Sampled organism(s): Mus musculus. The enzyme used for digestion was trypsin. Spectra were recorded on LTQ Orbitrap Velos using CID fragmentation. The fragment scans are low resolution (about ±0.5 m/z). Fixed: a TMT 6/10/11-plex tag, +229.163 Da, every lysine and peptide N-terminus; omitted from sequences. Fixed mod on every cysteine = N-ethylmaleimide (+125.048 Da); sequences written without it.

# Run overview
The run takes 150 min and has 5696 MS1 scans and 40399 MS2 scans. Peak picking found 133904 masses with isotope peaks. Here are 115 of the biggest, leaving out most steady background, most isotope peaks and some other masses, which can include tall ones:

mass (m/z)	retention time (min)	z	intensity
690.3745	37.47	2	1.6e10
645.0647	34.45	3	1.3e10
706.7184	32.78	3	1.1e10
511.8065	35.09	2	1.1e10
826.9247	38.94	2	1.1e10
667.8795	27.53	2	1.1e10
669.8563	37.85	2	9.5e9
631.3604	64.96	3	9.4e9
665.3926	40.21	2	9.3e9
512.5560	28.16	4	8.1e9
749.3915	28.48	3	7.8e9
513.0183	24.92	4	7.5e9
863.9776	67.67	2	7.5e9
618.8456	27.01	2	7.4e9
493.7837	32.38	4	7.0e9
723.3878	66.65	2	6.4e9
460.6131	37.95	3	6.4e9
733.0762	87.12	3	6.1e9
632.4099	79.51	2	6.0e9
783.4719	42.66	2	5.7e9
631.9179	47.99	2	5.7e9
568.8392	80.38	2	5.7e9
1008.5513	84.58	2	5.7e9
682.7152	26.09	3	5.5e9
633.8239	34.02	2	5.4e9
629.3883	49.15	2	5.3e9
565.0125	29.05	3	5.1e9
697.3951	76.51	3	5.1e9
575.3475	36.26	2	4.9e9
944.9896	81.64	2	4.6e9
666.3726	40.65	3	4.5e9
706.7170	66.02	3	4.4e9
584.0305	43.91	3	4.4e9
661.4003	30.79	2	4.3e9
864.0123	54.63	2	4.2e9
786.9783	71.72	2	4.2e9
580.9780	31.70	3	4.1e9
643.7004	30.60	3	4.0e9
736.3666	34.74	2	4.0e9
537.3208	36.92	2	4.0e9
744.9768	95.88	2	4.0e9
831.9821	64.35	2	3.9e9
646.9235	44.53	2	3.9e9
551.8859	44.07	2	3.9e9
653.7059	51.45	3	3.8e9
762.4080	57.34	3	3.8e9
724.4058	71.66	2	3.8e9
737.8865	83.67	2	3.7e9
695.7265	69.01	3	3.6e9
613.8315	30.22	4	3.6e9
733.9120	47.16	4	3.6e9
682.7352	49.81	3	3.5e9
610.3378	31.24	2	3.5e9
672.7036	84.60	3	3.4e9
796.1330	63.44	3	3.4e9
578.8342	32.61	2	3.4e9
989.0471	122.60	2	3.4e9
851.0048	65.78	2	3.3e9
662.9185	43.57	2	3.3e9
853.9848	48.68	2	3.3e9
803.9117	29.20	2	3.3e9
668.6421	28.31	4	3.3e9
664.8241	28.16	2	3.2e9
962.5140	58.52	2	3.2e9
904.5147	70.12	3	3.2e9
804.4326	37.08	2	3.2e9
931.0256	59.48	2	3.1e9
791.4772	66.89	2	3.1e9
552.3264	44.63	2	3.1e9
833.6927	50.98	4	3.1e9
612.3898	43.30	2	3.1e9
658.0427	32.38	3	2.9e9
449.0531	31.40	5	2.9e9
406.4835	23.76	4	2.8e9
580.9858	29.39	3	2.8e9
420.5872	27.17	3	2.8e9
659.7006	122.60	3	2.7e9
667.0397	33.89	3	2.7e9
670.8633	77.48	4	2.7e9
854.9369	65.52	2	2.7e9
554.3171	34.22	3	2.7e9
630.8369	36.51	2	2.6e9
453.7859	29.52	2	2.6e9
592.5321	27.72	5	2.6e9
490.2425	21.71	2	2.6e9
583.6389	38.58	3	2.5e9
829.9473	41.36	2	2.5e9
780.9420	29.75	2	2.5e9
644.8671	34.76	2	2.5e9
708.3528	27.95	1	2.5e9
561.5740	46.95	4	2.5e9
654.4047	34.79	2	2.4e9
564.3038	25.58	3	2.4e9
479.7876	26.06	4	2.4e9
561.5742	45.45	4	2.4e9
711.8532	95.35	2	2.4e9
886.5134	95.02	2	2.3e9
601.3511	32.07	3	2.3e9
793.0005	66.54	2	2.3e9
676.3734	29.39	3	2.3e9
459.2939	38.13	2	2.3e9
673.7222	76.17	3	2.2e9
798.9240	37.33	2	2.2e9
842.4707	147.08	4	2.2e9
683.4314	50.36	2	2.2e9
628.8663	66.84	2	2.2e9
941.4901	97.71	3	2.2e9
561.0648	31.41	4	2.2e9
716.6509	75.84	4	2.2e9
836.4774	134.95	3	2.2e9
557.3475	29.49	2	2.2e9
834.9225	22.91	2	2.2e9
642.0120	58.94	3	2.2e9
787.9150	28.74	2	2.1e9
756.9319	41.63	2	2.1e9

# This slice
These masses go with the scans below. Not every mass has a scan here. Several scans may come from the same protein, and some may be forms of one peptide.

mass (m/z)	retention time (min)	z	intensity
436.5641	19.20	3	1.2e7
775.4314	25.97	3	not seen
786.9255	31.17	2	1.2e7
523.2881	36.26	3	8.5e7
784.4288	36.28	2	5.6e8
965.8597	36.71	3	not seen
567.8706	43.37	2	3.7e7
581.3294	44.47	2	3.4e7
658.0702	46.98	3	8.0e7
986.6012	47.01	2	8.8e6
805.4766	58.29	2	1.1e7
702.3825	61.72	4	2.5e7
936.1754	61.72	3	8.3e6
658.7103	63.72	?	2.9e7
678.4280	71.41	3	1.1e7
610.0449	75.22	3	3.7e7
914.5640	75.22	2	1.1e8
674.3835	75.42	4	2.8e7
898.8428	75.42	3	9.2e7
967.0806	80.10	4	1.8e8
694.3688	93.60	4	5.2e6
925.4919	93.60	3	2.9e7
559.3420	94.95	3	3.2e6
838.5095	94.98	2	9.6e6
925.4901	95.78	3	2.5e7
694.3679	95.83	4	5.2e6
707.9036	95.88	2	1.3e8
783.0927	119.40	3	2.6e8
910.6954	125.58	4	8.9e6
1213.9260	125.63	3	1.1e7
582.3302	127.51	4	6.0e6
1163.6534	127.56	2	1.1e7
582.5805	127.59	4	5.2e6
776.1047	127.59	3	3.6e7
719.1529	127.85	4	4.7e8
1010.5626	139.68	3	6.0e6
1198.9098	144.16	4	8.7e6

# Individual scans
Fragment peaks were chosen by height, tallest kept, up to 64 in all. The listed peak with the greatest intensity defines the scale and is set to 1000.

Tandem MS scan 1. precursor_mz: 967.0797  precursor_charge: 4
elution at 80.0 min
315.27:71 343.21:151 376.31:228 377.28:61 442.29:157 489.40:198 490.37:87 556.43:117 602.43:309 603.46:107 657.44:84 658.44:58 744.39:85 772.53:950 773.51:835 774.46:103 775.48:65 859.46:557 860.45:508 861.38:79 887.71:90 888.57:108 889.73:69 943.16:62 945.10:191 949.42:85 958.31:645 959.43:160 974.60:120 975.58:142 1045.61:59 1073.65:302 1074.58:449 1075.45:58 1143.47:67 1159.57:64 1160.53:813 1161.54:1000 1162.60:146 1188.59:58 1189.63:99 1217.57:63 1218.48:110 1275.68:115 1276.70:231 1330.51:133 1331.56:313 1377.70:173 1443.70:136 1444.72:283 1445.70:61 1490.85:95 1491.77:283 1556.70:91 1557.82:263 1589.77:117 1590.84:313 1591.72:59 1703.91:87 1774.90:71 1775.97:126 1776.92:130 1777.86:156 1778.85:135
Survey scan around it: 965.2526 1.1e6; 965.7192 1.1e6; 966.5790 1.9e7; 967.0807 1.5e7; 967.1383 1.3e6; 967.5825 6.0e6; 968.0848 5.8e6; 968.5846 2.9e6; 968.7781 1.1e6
Identified fragments: y1 +K = 376.31, y2 +I = 489.40, y3 +L = 602.43, y25 2+ = 1557.82, b1 +L = 343.21, b19 2+ = 1161.54, b25 2+ = 1490.85, y15-H2O 2+ = 943.16, b11-NH3 = 1188.59, b14-NH3 = 1775.97, a1 = 315.27, y14 2+ or y20 3+ = 887.71, y1 isotope = 377.28, y2 isotope = 490.37, y3 isotope = 603.46, b14-NH3 isotope = 1776.92
Best candidate: LGPALATGN[Ammonia-loss]VVVMKVAEQTPLTALYVANLIK (0.30)
Protein: Aldehyde dehydrogenase, mitochondrial (Aldh2, P47738), if the peptide is right

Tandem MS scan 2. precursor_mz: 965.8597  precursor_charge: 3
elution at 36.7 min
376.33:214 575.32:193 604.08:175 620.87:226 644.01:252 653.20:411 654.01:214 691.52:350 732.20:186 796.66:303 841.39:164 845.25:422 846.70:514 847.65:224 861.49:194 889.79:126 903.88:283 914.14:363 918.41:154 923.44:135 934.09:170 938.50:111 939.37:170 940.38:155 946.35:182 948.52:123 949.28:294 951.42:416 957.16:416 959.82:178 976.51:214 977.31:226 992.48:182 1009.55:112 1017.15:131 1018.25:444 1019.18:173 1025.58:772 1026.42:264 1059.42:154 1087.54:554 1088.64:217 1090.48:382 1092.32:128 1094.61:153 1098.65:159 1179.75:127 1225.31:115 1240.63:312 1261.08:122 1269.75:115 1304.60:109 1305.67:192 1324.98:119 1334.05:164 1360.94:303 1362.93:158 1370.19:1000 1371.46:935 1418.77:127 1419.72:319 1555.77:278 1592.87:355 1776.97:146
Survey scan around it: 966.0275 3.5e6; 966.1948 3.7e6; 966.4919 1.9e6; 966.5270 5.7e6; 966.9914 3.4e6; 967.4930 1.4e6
Identified fragments: y1 +K = 376.33, y3 +LK = 846.70, y5 +ED = 1090.48, y10 2+ = 796.66, y14 2+ = 1018.25, y20 2+ = 1305.67, b7 = 861.49, b8 +D = 976.51, b11 +RGD = 1304.60, b11 2+ = 653.20, b16 2+ = 903.88, b18 2+ +ED = 1025.58, b20 2+ +LK = 1261.08, b11-H2O 2+ = 644.01, a8 = 948.52, b13 2+ or b6 = 732.20, y3 isotope = 847.65
Best candidate: GSLSSAEDRGDASTLEEDLKK (0.90)
Protein: Triacylglycerol hydrolase DDHD2 (Ddhd2, Q80Y98)

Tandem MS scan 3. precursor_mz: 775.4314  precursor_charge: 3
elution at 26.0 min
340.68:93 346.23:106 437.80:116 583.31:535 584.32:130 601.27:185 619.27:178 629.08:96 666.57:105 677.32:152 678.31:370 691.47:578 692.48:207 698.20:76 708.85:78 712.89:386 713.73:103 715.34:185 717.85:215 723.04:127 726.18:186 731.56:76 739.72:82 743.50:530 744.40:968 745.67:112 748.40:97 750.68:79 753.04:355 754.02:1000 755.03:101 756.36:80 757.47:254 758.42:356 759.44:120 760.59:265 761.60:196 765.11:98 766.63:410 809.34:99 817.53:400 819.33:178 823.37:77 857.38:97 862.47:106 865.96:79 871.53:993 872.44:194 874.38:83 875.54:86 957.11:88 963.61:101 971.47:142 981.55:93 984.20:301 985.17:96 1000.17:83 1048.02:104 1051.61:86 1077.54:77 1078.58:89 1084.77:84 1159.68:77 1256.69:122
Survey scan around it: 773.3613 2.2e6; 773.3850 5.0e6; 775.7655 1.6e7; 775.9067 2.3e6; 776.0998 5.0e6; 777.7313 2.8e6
Identified fragments: y7 = 691.47, y7 2+ = 346.23, y8 +Q = 819.33, y12 = 1159.68, y13 +P = 1256.69, y13 2+ = 629.08, y14 2+ +P = 677.32, y15 2+ +P = 726.18, y17 2+ +PP = 823.37, y18 2+ +P = 871.53, y20 2+ +PQ = 984.20, b3 +QPQ = 583.31, b6 +PPP = 874.38, b7 +P = 971.47, b12 2+ = 717.85, b14 2+ +AQ = 817.53, b15 2+ +P = 865.96, b8-NH3 = 1051.61, b12-H2O 2+ = 708.85, b13-H2O 2+ = 744.40, b3 isotope = 584.32, y7 isotope = 692.48
Best candidate: QPQPPPPPPPATAQPPPGAPR (0.90)
Protein: Striatin-interacting protein 1 (Strip1, Q8C079)

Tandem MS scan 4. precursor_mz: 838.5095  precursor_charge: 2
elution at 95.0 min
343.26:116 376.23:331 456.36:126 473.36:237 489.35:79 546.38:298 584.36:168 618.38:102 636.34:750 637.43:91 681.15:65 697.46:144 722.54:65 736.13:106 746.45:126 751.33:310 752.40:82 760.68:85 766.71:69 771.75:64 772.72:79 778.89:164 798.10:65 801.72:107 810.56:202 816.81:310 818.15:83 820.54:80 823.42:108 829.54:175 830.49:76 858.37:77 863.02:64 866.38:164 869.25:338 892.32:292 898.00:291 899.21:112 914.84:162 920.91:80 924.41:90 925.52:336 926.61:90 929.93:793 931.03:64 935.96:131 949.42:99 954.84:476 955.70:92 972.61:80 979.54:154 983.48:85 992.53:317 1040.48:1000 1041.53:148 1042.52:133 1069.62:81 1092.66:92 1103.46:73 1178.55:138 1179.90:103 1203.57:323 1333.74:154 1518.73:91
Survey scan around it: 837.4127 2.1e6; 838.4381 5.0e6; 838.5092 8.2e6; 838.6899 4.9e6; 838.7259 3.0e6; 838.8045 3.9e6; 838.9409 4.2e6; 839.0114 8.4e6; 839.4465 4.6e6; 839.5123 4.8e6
Identified fragments: y1 +K = 376.23, y2 +P = 473.36, y3 +Y = 636.34, y4 +D = 751.33, y5 +D = 866.38, y6 +L = 979.54, y7 +L = 1092.66, y9 +IQ = 1333.74, b1 +I = 343.26, b2 +I = 456.36, b3 +Q = 584.36, b4 +L = 697.46, b5 +L = 810.56, b6 +D = 925.52, b7 +D = 1040.48, b8 +Y = 1203.57, y3-H2O = 618.38, p-H2O 2+ = 829.54, y3 isotope = 637.43, y4 isotope = 752.40, b6 isotope = 926.61, b7 isotope = 1041.53
Best candidate: IIQLLDDYPK (0.99)
Protein: Large ribosomal subunit protein uL10 (Rplp0, P14869)

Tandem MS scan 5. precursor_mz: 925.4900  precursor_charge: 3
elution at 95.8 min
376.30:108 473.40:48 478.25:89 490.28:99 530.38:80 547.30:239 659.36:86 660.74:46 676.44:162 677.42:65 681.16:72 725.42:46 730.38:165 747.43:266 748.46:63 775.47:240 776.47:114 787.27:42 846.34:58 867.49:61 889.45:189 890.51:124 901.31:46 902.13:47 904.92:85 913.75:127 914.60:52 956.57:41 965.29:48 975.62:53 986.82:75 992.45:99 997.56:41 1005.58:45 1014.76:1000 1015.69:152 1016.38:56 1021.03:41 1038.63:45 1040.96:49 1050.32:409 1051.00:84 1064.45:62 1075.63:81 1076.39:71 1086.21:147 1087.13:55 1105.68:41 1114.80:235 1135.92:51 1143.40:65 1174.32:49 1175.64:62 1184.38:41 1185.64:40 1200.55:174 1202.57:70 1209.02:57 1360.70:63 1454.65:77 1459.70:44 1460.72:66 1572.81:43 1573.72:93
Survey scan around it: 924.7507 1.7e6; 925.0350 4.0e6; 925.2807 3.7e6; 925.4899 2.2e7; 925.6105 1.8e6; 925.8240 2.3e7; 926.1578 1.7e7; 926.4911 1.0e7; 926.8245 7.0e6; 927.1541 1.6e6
Identified fragments: y1 +K = 376.30, y2 +N = 490.28, y3 +G = 547.30, y5 +AE = 747.43, y8 +CQV = 1202.57, b2 +TF = 478.25, b5 +PTV = 775.47, b6 +N = 889.45, b11 = 1360.70, b12 +V = 1459.70, b13 +I = 1572.81, b16 2+ +CQV = 1014.76, b18 2+ +AE = 1114.80, b20 2+ +GN = 1200.55, y2-NH3 = 473.40, y3-NH3 = 530.38, y4-NH3 = 659.36, y8-NH3 = 1185.64, b16-H2O 2+ = 1005.58, b18-H2O 2+ = 1105.68, b4 or y4 = 676.44, b12 2+ or y5-NH3 = 730.38, y17 2+ or b17 2+ = 1050.32, y5 isotope = 748.46, b5 isotope = 776.47, b6 isotope = 890.51
Best candidate: TFPTVNPSTGEVICQVAEGNK (0.99)
Protein: Aldehyde dehydrogenase, mitochondrial (Aldh2, P47738)

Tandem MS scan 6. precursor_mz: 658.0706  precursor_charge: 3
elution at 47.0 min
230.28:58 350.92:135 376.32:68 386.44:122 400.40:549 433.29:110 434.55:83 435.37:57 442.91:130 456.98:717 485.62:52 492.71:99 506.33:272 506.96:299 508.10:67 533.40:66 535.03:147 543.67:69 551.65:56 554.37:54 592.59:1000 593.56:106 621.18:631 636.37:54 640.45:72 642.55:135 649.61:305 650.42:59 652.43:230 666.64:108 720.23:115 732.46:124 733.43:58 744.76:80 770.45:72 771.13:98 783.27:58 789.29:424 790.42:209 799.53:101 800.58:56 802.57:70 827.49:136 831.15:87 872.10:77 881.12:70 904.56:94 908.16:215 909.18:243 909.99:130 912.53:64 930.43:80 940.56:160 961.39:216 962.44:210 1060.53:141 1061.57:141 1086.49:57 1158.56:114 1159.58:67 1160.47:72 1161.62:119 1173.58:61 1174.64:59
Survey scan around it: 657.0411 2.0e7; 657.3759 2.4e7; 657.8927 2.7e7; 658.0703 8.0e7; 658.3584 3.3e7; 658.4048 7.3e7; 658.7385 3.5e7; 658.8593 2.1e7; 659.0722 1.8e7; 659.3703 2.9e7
Identified fragments: y1 +K = 376.32, y2 +G = 433.29, y4 +AC = 732.46, y5 +G = 789.29, y6 +D = 904.56, y7 +G = 961.39, y8 +V = 1060.53, y9 +I = 1173.58, b2 2+ +KL = 350.92, b3 +V = 799.53, b3 2+ = 400.40, b4 +I = 912.53, b4 2+ = 456.98, b5 2+ +V = 506.33, b6 2+ +G = 535.03, b7 2+ +D = 592.59, b8 2+ +G = 621.18, b10 2+ +AC = 770.45, p-H2O 3+ = 652.43, y4 isotope = 733.43, y5 isotope = 790.42, b3 isotope = 800.58
Best candidate: KLVIVGDGACGK (0.99)
Protein: Transforming protein RhoA (Rhoa, Q9QUI0) (or a close relative)

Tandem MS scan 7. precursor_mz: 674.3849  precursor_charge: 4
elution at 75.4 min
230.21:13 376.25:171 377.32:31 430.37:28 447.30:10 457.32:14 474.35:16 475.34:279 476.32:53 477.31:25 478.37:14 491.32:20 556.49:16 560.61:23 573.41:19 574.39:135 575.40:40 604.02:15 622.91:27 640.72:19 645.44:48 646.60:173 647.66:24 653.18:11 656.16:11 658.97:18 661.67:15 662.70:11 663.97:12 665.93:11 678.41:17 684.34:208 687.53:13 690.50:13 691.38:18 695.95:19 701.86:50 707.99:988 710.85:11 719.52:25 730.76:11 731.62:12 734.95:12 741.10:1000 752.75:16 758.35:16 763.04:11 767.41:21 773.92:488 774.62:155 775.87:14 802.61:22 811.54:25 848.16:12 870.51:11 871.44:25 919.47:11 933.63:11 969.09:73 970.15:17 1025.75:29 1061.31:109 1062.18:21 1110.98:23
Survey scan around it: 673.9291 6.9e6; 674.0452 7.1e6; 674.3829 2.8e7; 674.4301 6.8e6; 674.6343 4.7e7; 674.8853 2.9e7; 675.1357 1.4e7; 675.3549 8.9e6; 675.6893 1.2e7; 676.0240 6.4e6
Identified fragments: y1 +K = 376.25, y2 +V = 475.34, y3 +V = 574.39, y4 +A = 645.44, b6 2+ = 430.37, b8 2+ +PY = 560.61, b12 2+ = 719.52, b17 2+ = 969.09, b18 2+ +L = 1025.75, b19 2+ +A = 1061.31, b14-H2O 2+ = 802.61, y1 isotope = 377.32, y2 isotope = 476.32, y3 isotope = 575.40
Best candidate: TFGAPRPYSSSGPSPFALAVVK (0.99)
Protein: Cordon-bleu protein-like 1 (Cobll1, Q3UMF0)

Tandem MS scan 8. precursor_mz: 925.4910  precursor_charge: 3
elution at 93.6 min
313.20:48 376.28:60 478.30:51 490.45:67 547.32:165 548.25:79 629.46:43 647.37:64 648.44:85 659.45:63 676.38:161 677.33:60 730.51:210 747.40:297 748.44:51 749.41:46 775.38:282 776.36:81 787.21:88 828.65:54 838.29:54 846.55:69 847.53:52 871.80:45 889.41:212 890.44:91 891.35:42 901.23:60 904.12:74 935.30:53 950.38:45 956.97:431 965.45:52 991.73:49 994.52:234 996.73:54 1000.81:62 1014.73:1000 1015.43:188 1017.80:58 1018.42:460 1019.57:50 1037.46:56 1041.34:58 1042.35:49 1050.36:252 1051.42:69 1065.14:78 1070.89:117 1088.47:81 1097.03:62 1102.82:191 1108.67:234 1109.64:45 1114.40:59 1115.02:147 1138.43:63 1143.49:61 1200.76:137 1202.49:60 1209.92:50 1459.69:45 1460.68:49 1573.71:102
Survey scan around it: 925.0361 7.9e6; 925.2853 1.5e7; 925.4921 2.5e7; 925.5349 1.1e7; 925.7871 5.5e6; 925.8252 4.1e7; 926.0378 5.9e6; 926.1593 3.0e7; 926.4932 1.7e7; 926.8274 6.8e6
Same precursor as scan 5, but 2 min earlier. Recurring here: scan 5's b6, b12, b16 2+, b18 2+, y1, y3, y5 and y8.
Identified fragments: y1 +K = 376.28, y3 +GN = 547.32, y5 +AE = 747.40, y6 +V = 846.55, y8 +CQ = 1202.49, b2 +TF = 478.30, b5 +PTV = 775.38, b6 +N = 889.41, b12 = 1459.69, b12 2+ = 730.51, b13 2+ +I = 787.21, b16 2+ +CQV = 1014.73, b18 2+ +AE = 1115.02, a4 = 648.44, y4 or b4 = 676.38, y17 2+ or b17 2+ = 1050.36, y3 isotope = 548.25, y5 isotope = 748.44, b5 isotope = 776.36, b6 isotope = 890.44, b12 isotope = 1460.68
Best candidate: TFPTVNPSTGEVICQVAEGNK (0.99)
Protein: Aldehyde dehydrogenase, mitochondrial (Aldh2, P47738)

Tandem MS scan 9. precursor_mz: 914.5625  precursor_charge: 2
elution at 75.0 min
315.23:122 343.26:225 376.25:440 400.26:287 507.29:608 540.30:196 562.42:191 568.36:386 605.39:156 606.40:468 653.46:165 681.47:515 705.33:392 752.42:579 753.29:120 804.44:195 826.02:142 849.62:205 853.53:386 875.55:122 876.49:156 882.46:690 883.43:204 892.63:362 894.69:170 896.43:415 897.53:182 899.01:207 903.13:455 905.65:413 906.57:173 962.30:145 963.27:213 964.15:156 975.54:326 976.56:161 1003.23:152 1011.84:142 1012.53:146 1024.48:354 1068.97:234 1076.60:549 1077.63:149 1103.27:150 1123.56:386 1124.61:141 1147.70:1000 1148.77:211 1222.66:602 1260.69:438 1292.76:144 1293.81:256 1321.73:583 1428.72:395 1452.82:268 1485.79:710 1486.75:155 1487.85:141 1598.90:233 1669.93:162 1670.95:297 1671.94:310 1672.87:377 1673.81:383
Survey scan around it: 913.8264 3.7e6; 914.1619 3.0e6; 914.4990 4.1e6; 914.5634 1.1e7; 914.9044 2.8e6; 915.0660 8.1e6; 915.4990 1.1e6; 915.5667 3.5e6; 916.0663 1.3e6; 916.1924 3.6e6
Identified fragments: y1 +K = 376.25, y2 +M = 507.29, y3 +V = 606.40, y4 +V = 705.33, y5 +V = 804.44, y7 +GN = 975.54, y8 +T = 1076.60, y9 +A = 1147.70, y10 +L = 1260.69, y12 +PA = 1428.72, y13 +G = 1485.79, b1 +L = 343.26, b2 +G = 400.26, b4 +PA = 568.36, b5 +L = 681.47, b6 +A = 752.42, b7 +T = 853.53, b9 +GN = 1024.48, b10 +V = 1123.56, b11 +V = 1222.66, b12 +V = 1321.73, b13 +M = 1452.82, a1 = 315.23, a4 = 540.30, a5 = 653.46, p-H2O 2+ = 905.65, b6 isotope = 753.29, y7 isotope = 976.56, y8 isotope = 1077.63, b10 isotope = 1124.61, y9 isotope = 1148.77, y13 isotope = 1486.75
Best candidate: LGPALATGNVVVMK (0.99)
Protein: Aldehyde dehydrogenase, mitochondrial (Aldh2, P47738)

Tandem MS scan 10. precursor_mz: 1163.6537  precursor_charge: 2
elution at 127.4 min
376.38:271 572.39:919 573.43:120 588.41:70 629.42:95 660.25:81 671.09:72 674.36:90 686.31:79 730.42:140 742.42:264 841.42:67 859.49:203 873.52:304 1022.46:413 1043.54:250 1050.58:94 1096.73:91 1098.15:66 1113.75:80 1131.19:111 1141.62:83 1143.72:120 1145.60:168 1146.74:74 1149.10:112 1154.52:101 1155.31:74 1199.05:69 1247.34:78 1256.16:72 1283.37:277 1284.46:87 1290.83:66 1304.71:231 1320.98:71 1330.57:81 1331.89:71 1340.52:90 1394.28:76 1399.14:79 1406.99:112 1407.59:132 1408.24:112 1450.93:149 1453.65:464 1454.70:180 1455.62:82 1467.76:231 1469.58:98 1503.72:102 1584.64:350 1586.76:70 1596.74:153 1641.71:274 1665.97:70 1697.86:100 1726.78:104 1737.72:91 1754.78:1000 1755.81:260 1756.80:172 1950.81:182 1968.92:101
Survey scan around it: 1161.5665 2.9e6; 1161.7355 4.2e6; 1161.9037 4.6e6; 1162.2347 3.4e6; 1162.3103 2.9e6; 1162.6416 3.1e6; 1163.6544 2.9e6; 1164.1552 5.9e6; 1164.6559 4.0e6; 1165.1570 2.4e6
Identified fragments: y1 +K = 376.38, y3 +PV = 572.39, y5 +GL = 742.42, y6 +M = 873.52, y8 +GL = 1043.54, y10 +FN = 1304.71, y11 +Y = 1467.76, y12 +E = 1596.74, y13 +T = 1697.86, y16 +GTL = 1968.92, b4 = 629.42, b5 +T = 730.42, b6 +E = 859.49, b7 +Y = 1022.46, b9 +FN = 1283.37, b10 +G = 1340.52, b11 +L = 1453.65, b12 +M = 1584.64, b13 +G = 1641.71, b14 +L = 1754.78, b16 +PV = 1950.81, b6-H2O = 841.42, b14-NH3 = 1737.72, a8 = 1141.62, a14 = 1726.78, p-H2O 2+ = 1154.52, y3 isotope = 573.43, b9 isotope = 1284.46, b11 isotope = 1454.70, b14 isotope = 1755.81
Best candidate: QGTLTEYFNGLMGLPVK (0.99)
Protein: Neutrophil cytosol factor 1 (Ncf1, Q09014)

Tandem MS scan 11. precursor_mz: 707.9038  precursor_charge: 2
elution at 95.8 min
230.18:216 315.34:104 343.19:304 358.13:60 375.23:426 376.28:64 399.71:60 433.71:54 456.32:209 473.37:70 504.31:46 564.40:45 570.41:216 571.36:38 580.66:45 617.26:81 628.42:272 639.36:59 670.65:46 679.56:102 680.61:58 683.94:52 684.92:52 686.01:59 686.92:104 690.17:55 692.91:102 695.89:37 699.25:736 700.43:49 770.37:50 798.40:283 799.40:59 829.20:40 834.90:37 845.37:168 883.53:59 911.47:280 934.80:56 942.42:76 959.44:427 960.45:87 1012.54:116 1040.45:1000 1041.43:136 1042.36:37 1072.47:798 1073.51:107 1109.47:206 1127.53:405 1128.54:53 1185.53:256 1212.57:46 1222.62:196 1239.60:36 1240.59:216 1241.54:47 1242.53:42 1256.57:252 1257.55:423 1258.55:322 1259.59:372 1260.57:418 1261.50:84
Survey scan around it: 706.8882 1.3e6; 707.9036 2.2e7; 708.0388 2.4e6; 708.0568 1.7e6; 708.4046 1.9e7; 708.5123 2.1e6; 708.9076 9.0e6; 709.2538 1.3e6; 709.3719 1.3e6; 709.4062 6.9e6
Identified fragments: y3 +SLR = 375.23, y4 +E = 504.31, y5 +L = 617.26, y6 +C = 845.37, y7 +N = 959.44, y8 +L = 1072.47, b1 +L = 343.19, b2 +L = 456.32, b3 +N = 570.41, b4 +C = 798.40, b5 +L = 911.47, b6 +E = 1040.45, b7 +S = 1127.53, b8 +L = 1240.59, y3-NH3 = 358.13, y7-NH3 = 942.42, b7-H2O = 1109.47, b8-H2O = 1222.62, a1 = 315.34, a4 = 770.37, a5 = 883.53, a6 = 1012.54, a8 = 1212.57, p-H2O 2+ = 699.25, y3 isotope = 376.28, b3 isotope = 571.36, b4 isotope = 799.40, y7 isotope = 960.45, b6 isotope = 1041.43, y8 isotope = 1073.51, b7 isotope = 1128.54, b8 isotope = 1241.54
Best candidate: LLNCLESLR (0.99)
Protein: Protein diaphanous homolog 2 (Diaph2, O70566)

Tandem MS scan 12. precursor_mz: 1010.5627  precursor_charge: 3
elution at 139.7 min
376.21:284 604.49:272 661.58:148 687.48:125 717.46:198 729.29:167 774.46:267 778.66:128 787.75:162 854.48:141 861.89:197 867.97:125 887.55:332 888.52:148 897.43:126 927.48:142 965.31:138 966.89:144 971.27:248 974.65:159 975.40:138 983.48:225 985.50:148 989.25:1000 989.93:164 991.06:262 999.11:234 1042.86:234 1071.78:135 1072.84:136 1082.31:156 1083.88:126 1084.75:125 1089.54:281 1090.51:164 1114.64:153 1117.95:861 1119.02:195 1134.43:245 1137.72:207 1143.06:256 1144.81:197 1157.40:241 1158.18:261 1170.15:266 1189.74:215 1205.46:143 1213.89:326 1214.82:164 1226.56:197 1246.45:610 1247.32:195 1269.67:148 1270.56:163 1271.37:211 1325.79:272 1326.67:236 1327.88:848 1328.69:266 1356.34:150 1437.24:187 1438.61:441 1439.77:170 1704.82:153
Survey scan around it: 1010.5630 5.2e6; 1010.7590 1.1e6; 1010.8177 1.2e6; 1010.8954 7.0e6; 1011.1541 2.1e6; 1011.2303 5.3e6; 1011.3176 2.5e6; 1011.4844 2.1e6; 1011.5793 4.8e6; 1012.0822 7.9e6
Identified fragments: y1 +K = 376.21, y3 +ID = 604.49, y4 +L = 717.46, y5 +H = 854.48, y6 +E = 983.48, y10 = 1325.79, y11 +L = 1438.61, y15 2+ = 927.48, y16 2+ +S = 971.27, b5 = 774.46, b6 +L = 887.55, b8 +SD = 1089.54, b14 = 1704.82, b20 2+ = 1157.40, b21 2+ +L = 1213.89, b23 2+ +ID = 1327.88, b7 or b17 2+ = 974.65, b6 isotope = 888.52, b8 isotope = 1090.51, y10 isotope = 1326.67, y11 isotope = 1439.77
Best candidate: NGFLLLSDSNTTVLGGEVEHLIDK (0.99)
Protein: Tudor domain-containing protein 3 (Tdrd3, Q91W18)

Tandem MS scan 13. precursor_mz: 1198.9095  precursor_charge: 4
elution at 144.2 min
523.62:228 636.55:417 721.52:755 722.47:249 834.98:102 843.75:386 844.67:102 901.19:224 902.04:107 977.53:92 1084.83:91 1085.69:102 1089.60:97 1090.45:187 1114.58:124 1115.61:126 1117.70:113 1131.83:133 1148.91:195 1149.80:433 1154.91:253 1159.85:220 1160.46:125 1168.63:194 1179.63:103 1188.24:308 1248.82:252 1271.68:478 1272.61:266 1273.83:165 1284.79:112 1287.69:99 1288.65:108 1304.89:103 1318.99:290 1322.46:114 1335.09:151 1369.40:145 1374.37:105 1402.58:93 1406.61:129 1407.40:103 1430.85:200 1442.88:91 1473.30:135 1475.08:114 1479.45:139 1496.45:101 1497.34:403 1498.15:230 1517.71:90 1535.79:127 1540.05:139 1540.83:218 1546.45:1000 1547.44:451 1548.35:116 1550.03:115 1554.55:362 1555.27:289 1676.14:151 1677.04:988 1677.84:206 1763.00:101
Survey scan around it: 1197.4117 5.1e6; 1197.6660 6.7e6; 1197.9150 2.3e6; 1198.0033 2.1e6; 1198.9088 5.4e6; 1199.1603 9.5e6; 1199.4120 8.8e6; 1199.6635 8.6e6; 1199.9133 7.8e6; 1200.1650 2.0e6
Identified fragments: y5 2+ = 523.62, y7 +PE = 1271.68, y7 2+ = 636.55, y9 2+ +GL = 721.52, y11 2+ +ED = 843.75, y12 2+ +D = 901.19, y18 2+ = 1248.82, y23 2+ = 1517.71, b6 = 977.53, b7 +L = 1090.45, b17 2+ = 1084.83, b21 2+ = 1318.99, b25 2+ = 1554.55, b32 3+ = 1369.40, b35 3+ +LAQ = 1473.30, y7 isotope = 1272.61
Best candidate: CSEGVFLLTTTPRPVIVEPLEQLDDEDGLPEKLAQK (0.90)
Protein: Splicing factor, proline- and glutamine-rich (Sfpq, Q8VIJ6)

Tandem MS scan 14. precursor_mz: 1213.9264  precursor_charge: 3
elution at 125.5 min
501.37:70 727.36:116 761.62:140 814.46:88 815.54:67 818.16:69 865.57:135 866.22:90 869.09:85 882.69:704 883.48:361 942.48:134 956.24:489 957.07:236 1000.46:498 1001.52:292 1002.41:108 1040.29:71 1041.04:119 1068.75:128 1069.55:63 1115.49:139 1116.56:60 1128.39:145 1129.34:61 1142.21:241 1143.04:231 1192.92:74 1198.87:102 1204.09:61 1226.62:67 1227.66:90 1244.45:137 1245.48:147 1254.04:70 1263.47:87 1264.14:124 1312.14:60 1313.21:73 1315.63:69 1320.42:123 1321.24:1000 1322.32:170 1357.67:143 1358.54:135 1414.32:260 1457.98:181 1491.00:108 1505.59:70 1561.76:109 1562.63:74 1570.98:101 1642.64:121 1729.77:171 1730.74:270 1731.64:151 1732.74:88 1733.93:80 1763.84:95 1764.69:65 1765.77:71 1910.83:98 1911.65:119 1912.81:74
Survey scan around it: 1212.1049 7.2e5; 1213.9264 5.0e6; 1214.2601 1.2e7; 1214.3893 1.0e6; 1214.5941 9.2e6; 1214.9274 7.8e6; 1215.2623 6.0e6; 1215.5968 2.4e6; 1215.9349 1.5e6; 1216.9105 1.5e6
Identified fragments: y5 = 501.37, y7 +PE = 727.36, y8 +S = 814.46, y10 +GE = 1000.46, y11 +D = 1115.49, y12 +E = 1244.45, y13 +I = 1357.67, y15 +GF = 1561.76, y17 +PA = 1729.77, y17 2+ = 865.57, b10 2+ = 761.62, b11 2+ +L = 818.16, b12 +E = 1763.84, b12 2+ = 882.69, b13 +F = 1910.83, b13 2+ = 956.24, b16 2+ +PAG = 1068.75, b17 2+ +F = 1142.21, b18 2+ +I = 1198.87, b19 2+ +E = 1263.47, b20 2+ +D = 1320.42, b24 2+ = 1505.59, y12-H2O = 1226.62, b19-H2O 2+ = 1254.04, y10 isotope = 1001.52, y11 isotope = 1116.56, y13 isotope = 1358.54, y15 isotope = 1562.63, b12 isotope = 1764.69, b13 isotope = 1911.65
Best candidate: QFRPPMGSYCLEFPAGFIEDGESPEAAALR (0.90)
Protein: ADP-sugar pyrophosphatase (Nudt5, Q9JKX6)

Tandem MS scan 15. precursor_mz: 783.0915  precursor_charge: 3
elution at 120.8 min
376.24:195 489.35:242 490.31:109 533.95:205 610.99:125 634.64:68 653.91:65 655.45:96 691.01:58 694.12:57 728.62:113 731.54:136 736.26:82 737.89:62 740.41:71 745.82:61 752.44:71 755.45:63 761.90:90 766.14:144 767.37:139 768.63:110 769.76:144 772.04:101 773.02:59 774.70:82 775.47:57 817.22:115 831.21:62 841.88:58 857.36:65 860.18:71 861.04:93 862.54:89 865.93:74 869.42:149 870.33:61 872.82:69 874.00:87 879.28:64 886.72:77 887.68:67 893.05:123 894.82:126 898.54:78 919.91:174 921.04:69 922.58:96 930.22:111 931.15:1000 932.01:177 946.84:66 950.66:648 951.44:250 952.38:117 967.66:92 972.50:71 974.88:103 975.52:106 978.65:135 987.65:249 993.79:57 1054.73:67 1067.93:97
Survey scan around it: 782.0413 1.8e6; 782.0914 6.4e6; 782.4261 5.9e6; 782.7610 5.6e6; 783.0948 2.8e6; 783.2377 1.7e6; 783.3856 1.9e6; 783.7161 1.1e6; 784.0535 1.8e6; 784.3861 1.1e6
Identified fragments: none
Best candidate: unknown

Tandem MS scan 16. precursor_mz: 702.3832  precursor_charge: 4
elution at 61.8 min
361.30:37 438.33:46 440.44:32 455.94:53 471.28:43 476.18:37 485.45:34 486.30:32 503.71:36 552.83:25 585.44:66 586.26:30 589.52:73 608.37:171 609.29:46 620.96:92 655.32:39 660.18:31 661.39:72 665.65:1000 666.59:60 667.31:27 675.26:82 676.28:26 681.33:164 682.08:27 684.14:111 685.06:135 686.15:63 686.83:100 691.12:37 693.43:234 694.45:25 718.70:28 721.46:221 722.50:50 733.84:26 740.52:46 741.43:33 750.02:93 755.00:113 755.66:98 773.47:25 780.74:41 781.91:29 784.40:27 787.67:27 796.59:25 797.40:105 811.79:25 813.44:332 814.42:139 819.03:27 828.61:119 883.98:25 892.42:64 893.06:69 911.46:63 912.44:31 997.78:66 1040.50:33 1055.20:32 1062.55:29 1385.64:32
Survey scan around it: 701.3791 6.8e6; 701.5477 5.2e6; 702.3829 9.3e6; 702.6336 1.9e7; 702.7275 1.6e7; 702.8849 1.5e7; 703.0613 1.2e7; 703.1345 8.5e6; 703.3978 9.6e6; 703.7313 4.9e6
Identified fragments: y12 2+ = 620.96, y13 2+ +M = 686.83, y14 2+ +H = 755.00, y15 2+ +F = 828.61, y19 2+ = 1055.20, b4 = 585.44, b19 3+ = 750.02, b5-NH3 = 681.33, y18 3+ or b16 3+ = 665.65, y8 or b6 = 813.44, b4 isotope = 586.26
Best candidate: NAAVIDPLQFHMGVDRPGVTNVAR (0.99)
Protein: Ribosomal protein S6 kinase alpha-5 (Rps6ka5, Q8C050)

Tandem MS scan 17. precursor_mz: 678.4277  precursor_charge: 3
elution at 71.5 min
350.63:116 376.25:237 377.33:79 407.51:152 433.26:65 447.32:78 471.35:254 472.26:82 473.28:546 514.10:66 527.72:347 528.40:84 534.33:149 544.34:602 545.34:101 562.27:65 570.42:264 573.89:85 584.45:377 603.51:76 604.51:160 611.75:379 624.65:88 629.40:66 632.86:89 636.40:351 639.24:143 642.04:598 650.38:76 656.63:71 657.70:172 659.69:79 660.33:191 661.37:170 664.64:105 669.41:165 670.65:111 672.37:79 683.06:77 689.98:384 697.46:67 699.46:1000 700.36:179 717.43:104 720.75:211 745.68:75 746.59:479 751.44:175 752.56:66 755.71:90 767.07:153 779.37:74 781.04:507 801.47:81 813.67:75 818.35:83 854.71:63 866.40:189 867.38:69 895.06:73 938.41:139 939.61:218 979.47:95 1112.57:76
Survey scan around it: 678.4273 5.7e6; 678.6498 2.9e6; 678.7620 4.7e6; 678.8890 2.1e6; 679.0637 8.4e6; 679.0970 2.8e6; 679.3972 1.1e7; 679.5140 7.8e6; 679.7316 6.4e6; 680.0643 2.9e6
Relative to scan 4, the neutral mass is about 357.26 Da heavier. Shared peaks include scan 4's y1, y2, y3, y4, y5 and y6. Moved by the same mass: scan 4's b2 to 813.67 (b3 here).
Identified fragments: y1 +K = 376.25, y2 +P = 473.28, y3 +Y = 636.40, y4 +D = 751.44, y5 +D = 866.40, y6 +L = 979.47, b2 2+ +KI = 350.63, b3 +I = 813.67, b3 2+ = 407.51, b4 2+ +Q = 471.35, b5 2+ +L = 527.72, b6 2+ +L = 584.45, b7 2+ +D = 642.04, b8 2+ +D = 699.46, b9 2+ +Y = 781.04, b7-H2O 2+ = 632.86, y1 isotope = 377.33, y4 isotope = 752.56, y5 isotope = 867.38
Best candidate: KIIQLLDDYPK (0.99)
Protein: Large ribosomal subunit protein uL10 (Rplp0, P14869)

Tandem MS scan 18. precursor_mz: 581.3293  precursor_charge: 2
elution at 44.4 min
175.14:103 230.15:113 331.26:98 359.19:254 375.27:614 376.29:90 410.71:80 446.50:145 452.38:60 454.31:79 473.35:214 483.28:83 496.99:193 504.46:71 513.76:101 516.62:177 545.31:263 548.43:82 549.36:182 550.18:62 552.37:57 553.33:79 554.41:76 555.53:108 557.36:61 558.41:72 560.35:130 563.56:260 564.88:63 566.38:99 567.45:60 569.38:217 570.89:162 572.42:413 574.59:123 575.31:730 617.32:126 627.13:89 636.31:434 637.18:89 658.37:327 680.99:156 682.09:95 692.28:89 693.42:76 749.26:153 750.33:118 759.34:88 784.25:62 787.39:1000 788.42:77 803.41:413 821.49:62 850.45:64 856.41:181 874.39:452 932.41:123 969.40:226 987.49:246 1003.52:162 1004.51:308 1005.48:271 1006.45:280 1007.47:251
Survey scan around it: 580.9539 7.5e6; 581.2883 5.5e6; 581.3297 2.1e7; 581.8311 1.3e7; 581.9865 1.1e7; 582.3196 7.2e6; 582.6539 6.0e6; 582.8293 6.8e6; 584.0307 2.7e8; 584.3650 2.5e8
Identified fragments: y1 +R = 175.14, y3 +SL = 375.27, y5 +LE = 617.32, y6 +W = 803.41, b1 +E = 359.19, b2 +W = 545.31, b3 +L = 658.37, b4 +E = 787.39, b5 +S = 874.39, b6 +L = 987.49, b5-H2O = 856.41, a1 = 331.26, p-H2O 2+ = 572.42, y3 isotope = 376.29, b4 isotope = 788.42
Best candidate: EWLESLR (0.50); else EWLESIR (0.50)
The I/L forms fit the peaks equally well.
Protein: Ephrin type-A receptor 1 (Epha1, Q60750) (or a close relative)

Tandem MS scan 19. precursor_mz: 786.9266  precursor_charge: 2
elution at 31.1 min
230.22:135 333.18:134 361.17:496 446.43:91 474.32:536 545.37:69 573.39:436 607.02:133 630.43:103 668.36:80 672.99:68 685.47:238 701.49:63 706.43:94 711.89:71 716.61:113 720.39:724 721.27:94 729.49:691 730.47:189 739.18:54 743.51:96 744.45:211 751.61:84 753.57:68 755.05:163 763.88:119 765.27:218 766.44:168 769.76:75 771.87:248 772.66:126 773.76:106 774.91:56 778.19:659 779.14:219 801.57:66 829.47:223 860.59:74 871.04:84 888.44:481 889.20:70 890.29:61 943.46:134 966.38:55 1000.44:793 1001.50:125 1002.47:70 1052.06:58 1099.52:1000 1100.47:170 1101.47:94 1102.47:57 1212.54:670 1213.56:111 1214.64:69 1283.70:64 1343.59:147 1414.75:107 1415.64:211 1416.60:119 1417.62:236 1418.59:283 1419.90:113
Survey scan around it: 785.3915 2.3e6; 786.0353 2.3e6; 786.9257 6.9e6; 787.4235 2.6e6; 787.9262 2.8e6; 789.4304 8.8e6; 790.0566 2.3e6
Identified fragments: y6 = 685.47, y8 +GS = 829.47, y9 +N = 943.46, y10 +G = 1000.44, y11 +V = 1099.52, y12 +I = 1212.54, y12 2+ = 607.02, b3 +MIV = 573.39, b4 +G = 630.43, b5 +N = 744.45, b6 +G = 801.57, b7 +S = 888.44, b11 = 1283.70, b12 2+ +R = 720.39, y6-NH3 = 668.36, a1 = 333.18, a3 = 545.37, a7 = 860.59, y3 or b1 = 361.17, b2 or y4 = 474.32, p-H2O 2+ = 778.19, y10 isotope = 1001.50, y11 isotope = 1100.47, y12 isotope = 1213.56
Best candidate: MIVGNGSPNLARD (0.99)
Protein: Glycerol-3-phosphate acyltransferase 3 (Gpat3, Q8C0N2)

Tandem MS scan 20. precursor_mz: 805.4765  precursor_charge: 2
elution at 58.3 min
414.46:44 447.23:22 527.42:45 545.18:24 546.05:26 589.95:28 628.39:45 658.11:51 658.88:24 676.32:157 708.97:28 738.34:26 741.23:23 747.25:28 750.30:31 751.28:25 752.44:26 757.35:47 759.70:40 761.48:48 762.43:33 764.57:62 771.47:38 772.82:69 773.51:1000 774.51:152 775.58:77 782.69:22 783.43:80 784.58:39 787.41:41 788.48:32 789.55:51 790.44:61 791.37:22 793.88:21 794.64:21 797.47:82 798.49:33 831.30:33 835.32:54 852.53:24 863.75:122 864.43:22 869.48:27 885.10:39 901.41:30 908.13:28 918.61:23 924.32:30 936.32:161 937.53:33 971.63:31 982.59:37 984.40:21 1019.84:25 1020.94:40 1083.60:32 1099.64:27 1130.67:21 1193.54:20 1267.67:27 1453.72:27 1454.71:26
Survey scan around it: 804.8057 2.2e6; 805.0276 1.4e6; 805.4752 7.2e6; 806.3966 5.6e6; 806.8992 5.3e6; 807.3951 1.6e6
Identified fragments: y4 = 738.34, y6 +FP = 982.59, y7 +T = 1083.60, y9 +AL = 1267.67, b2 +LA = 414.46, b3 +L = 527.42, b4 +T = 628.39
Best candidate: LALTFPSQM[Oxidation]K (0.90)
Protein: Protein diaphanous homolog 2 (Diaph2, O70566)

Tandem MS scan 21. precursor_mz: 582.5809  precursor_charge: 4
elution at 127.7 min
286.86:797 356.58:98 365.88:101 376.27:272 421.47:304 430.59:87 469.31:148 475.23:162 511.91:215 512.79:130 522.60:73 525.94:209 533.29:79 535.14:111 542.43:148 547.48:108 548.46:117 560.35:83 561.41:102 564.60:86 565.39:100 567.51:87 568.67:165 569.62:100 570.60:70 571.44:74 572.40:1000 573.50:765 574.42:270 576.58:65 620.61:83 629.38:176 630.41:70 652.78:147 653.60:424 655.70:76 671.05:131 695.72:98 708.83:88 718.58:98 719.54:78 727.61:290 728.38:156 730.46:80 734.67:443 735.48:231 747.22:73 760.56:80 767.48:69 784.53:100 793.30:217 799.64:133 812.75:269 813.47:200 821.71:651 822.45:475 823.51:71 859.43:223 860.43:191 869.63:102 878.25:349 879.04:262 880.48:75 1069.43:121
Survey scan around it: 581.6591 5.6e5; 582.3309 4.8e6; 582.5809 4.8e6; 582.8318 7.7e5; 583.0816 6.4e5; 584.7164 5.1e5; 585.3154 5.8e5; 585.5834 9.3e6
Identified fragments: y1 +K = 376.27, y2 +V = 475.23, y3 +P = 572.40, y3 2+ = 286.86, y8 2+ = 522.60, y10 2+ +FN = 652.78, y11 2+ +Y = 734.67, b4 = 629.38, b5 +T = 730.46, b6 +E = 859.43, b10 2+ = 671.05, b11 2+ +L = 727.61, b13 2+ +MG = 821.71, b14 2+ +L = 878.25, b11-H2O 2+ = 718.58, b4 isotope = 630.41
Best candidate: QGTLTEYFNGLMGLPVK via the M+1 peak (0.98)
Protein: Neutrophil cytosol factor 1 (Ncf1, Q09014)

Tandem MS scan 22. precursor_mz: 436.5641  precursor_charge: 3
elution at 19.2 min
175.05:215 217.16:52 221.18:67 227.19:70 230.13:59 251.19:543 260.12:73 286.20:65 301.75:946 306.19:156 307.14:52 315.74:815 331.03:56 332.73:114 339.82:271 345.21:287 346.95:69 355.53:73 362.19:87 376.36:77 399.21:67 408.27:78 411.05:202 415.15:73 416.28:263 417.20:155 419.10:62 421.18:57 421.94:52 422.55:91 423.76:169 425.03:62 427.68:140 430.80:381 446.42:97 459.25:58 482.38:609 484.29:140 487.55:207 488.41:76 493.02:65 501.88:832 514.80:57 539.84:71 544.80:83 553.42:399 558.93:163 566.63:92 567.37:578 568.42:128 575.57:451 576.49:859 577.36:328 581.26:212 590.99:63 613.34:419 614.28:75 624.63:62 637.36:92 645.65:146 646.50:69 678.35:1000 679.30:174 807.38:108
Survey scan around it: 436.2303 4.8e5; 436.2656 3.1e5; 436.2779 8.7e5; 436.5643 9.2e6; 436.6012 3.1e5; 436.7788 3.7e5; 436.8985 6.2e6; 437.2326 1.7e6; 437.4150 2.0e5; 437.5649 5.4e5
Identified fragments: y1 +R = 175.05, y2 +M = 306.19, y4 +FQ = 581.26, y5 +P = 678.35, y5 2+ = 339.82, y6 +E = 807.38, y7 2+ +R = 482.38, b1 +D = 345.21, b2 2+ +R = 251.19, b3 2+ +E = 315.74, b6 2+ +PFQ = 501.88, b7 2+ +M = 567.37, y3-H2O = 416.28, b2-NH3 = 484.29, b3-NH3 = 613.34, p-H2O 3+ = 430.80, b3-NH3 isotope = 614.28, y5 isotope = 679.30
Best candidate: DREPFQMR (0.99)
Protein: Very long chain fatty acid elongase 4 (Elovl4, Q9EQC4)

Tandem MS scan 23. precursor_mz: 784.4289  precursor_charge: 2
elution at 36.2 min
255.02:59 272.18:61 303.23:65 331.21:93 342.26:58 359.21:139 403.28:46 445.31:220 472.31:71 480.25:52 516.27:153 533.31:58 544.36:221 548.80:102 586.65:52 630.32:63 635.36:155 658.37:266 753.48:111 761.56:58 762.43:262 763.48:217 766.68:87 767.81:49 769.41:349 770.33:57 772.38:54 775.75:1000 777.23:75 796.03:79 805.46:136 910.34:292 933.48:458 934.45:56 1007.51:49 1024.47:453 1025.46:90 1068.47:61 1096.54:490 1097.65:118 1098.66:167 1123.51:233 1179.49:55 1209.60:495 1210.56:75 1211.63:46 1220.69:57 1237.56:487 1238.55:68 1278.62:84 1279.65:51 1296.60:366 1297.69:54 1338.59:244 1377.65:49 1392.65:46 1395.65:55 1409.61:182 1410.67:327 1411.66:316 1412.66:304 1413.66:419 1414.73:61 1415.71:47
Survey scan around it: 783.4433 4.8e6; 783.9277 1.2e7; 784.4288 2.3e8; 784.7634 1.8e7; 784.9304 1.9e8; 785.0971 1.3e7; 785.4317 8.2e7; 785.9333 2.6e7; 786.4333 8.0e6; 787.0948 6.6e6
Identified fragments: y2 +PR = 272.18, y3 +S = 359.21, y4 +I = 472.31, y5 +Y = 635.36, y7 +FQ = 910.34, y8 +N = 1024.47, y9 +V = 1123.51, y10 +N = 1237.56, b1 +T = 331.21, b2 +N = 445.31, b3 +V = 544.36, b4 +N = 658.37, b5 +F = 805.46, b6 +Q = 933.48, b7 +Y = 1096.54, b8 +I = 1209.60, b9 +S = 1296.60, y3-NH3 = 342.26, y8-NH3 = 1007.51, y10-NH3 = 1220.69, b9-H2O = 1278.62, a1 = 303.23, a3 = 516.27, a4 = 630.32, a7 = 1068.47, p-H2O 2+ = 775.75, b6 isotope = 934.45, y8 isotope = 1025.46, b7 isotope = 1097.65, b8 isotope = 1210.56, y10 isotope = 1238.55, b9 isotope = 1297.69
Best candidate: TNVNFQYISPR (0.99)
Protein: Glycerol-3-phosphate acyltransferase 3 (Gpat3, Q8C0N2)

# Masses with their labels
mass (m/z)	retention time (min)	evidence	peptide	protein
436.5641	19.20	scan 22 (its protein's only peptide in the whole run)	DREPFQMR	Elovl4 (rests on one peptide)
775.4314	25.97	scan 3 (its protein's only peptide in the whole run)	QPQPPPPPPPATAQPPPGAPR	Strip1 (rests on one peptide)
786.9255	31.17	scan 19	MIVGNGSPNLARD	Gpat3
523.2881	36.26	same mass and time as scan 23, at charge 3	TNVNFQYISPR	Gpat3
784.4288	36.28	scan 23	TNVNFQYISPR	Gpat3
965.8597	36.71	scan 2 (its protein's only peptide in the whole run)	GSLSSAEDRGDASTLEEDLKK	Ddhd2 (rests on one peptide)
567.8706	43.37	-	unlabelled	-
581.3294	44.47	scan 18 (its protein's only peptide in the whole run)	EWLESLR (I or L uncertain)	Epha1 (or a close relative) (rests on one peptide)
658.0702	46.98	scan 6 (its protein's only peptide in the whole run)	KLVIVGDGACGK	Rhoa (or a close relative) (rests on one peptide)
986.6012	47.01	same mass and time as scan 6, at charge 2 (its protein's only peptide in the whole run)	KLVIVGDGACGK	Rhoa (or a close relative) (rests on one peptide)
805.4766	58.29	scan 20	LALTFPSQM[Oxidation]K	Diaph2
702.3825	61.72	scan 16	NAAVIDPLQFHMGVDRPGVTNVAR	Rps6ka5
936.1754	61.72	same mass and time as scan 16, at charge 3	NAAVIDPLQFHMGVDRPGVTNVAR	Rps6ka5
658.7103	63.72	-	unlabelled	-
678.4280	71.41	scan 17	KIIQLLDDYPK	Rplp0
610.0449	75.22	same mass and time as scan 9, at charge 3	LGPALATGNVVVMK	Aldh2
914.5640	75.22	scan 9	LGPALATGNVVVMK	Aldh2
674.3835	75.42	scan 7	TFGAPRPYSSSGPSPFALAVVK	Cobll1
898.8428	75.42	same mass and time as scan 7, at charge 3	TFGAPRPYSSSGPSPFALAVVK	Cobll1
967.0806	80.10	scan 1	LGPALATGN[Ammonia-loss]VVVMKVAEQTPLTALYVANLIK (only a guess)	Aldh2, if the peptide is right
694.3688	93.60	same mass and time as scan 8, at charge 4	TFPTVNPSTGEVICQVAEGNK	Aldh2
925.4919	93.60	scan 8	TFPTVNPSTGEVICQVAEGNK	Aldh2
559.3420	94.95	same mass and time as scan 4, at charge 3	IIQLLDDYPK	Rplp0
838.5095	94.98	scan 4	IIQLLDDYPK	Rplp0
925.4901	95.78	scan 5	TFPTVNPSTGEVICQVAEGNK	Aldh2
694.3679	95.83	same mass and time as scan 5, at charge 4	TFPTVNPSTGEVICQVAEGNK	Aldh2
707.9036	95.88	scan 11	LLNCLESLR	Diaph2
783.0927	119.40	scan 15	unlabelled	-
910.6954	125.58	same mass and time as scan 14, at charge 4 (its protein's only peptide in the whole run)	QFRPPMGSYCLEFPAGFIEDGESPEAAALR	Nudt5 (rests on one peptide)
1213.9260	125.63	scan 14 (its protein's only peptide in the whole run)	QFRPPMGSYCLEFPAGFIEDGESPEAAALR	Nudt5 (rests on one peptide)
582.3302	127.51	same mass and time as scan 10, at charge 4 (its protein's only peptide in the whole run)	QGTLTEYFNGLMGLPVK	Ncf1 (rests on one peptide)
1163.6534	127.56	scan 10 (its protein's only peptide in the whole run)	QGTLTEYFNGLMGLPVK	Ncf1 (rests on one peptide)
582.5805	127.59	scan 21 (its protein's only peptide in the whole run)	QGTLTEYFNGLMGLPVK via the M+1 peak	Ncf1 (rests on one peptide)
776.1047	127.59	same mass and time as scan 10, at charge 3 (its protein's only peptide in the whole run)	QGTLTEYFNGLMGLPVK	Ncf1 (rests on one peptide)
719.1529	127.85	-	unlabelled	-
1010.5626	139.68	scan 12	NGFLLLSDSNTTVLGGEVEHLIDK	Tdrd3
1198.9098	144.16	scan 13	CSEGVFLLTTTPRPVIVEPLEQLDDEDGLPEKLAQK	Sfpq

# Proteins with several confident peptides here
- Scans 4 and 17: 2 peptides of Large ribosomal subunit protein uL10 (Rplp0, P14869). These scans cover residues 16-26 of its 317 residues.
- Scans 5, 8 and 9: 2 peptides of Aldehyde dehydrogenase, mitochondrial (Aldh2, P47738). These scans cover residues 55-75 and 198-211 of its 519 residues. Scan 1 may belong here too.
- Scans 11 and 20: 2 peptides of Protein diaphanous homolog 2 (Diaph2, O70566). These scans cover residues 178-186 and 671-680 of its 1098 residues.
- Scans 19 and 23: 2 peptides of Glycerol-3-phosphate acyltransferase 3 (Gpat3, Q8C0N2). These scans cover residues 130-140 and 426-438 of its 438 residues.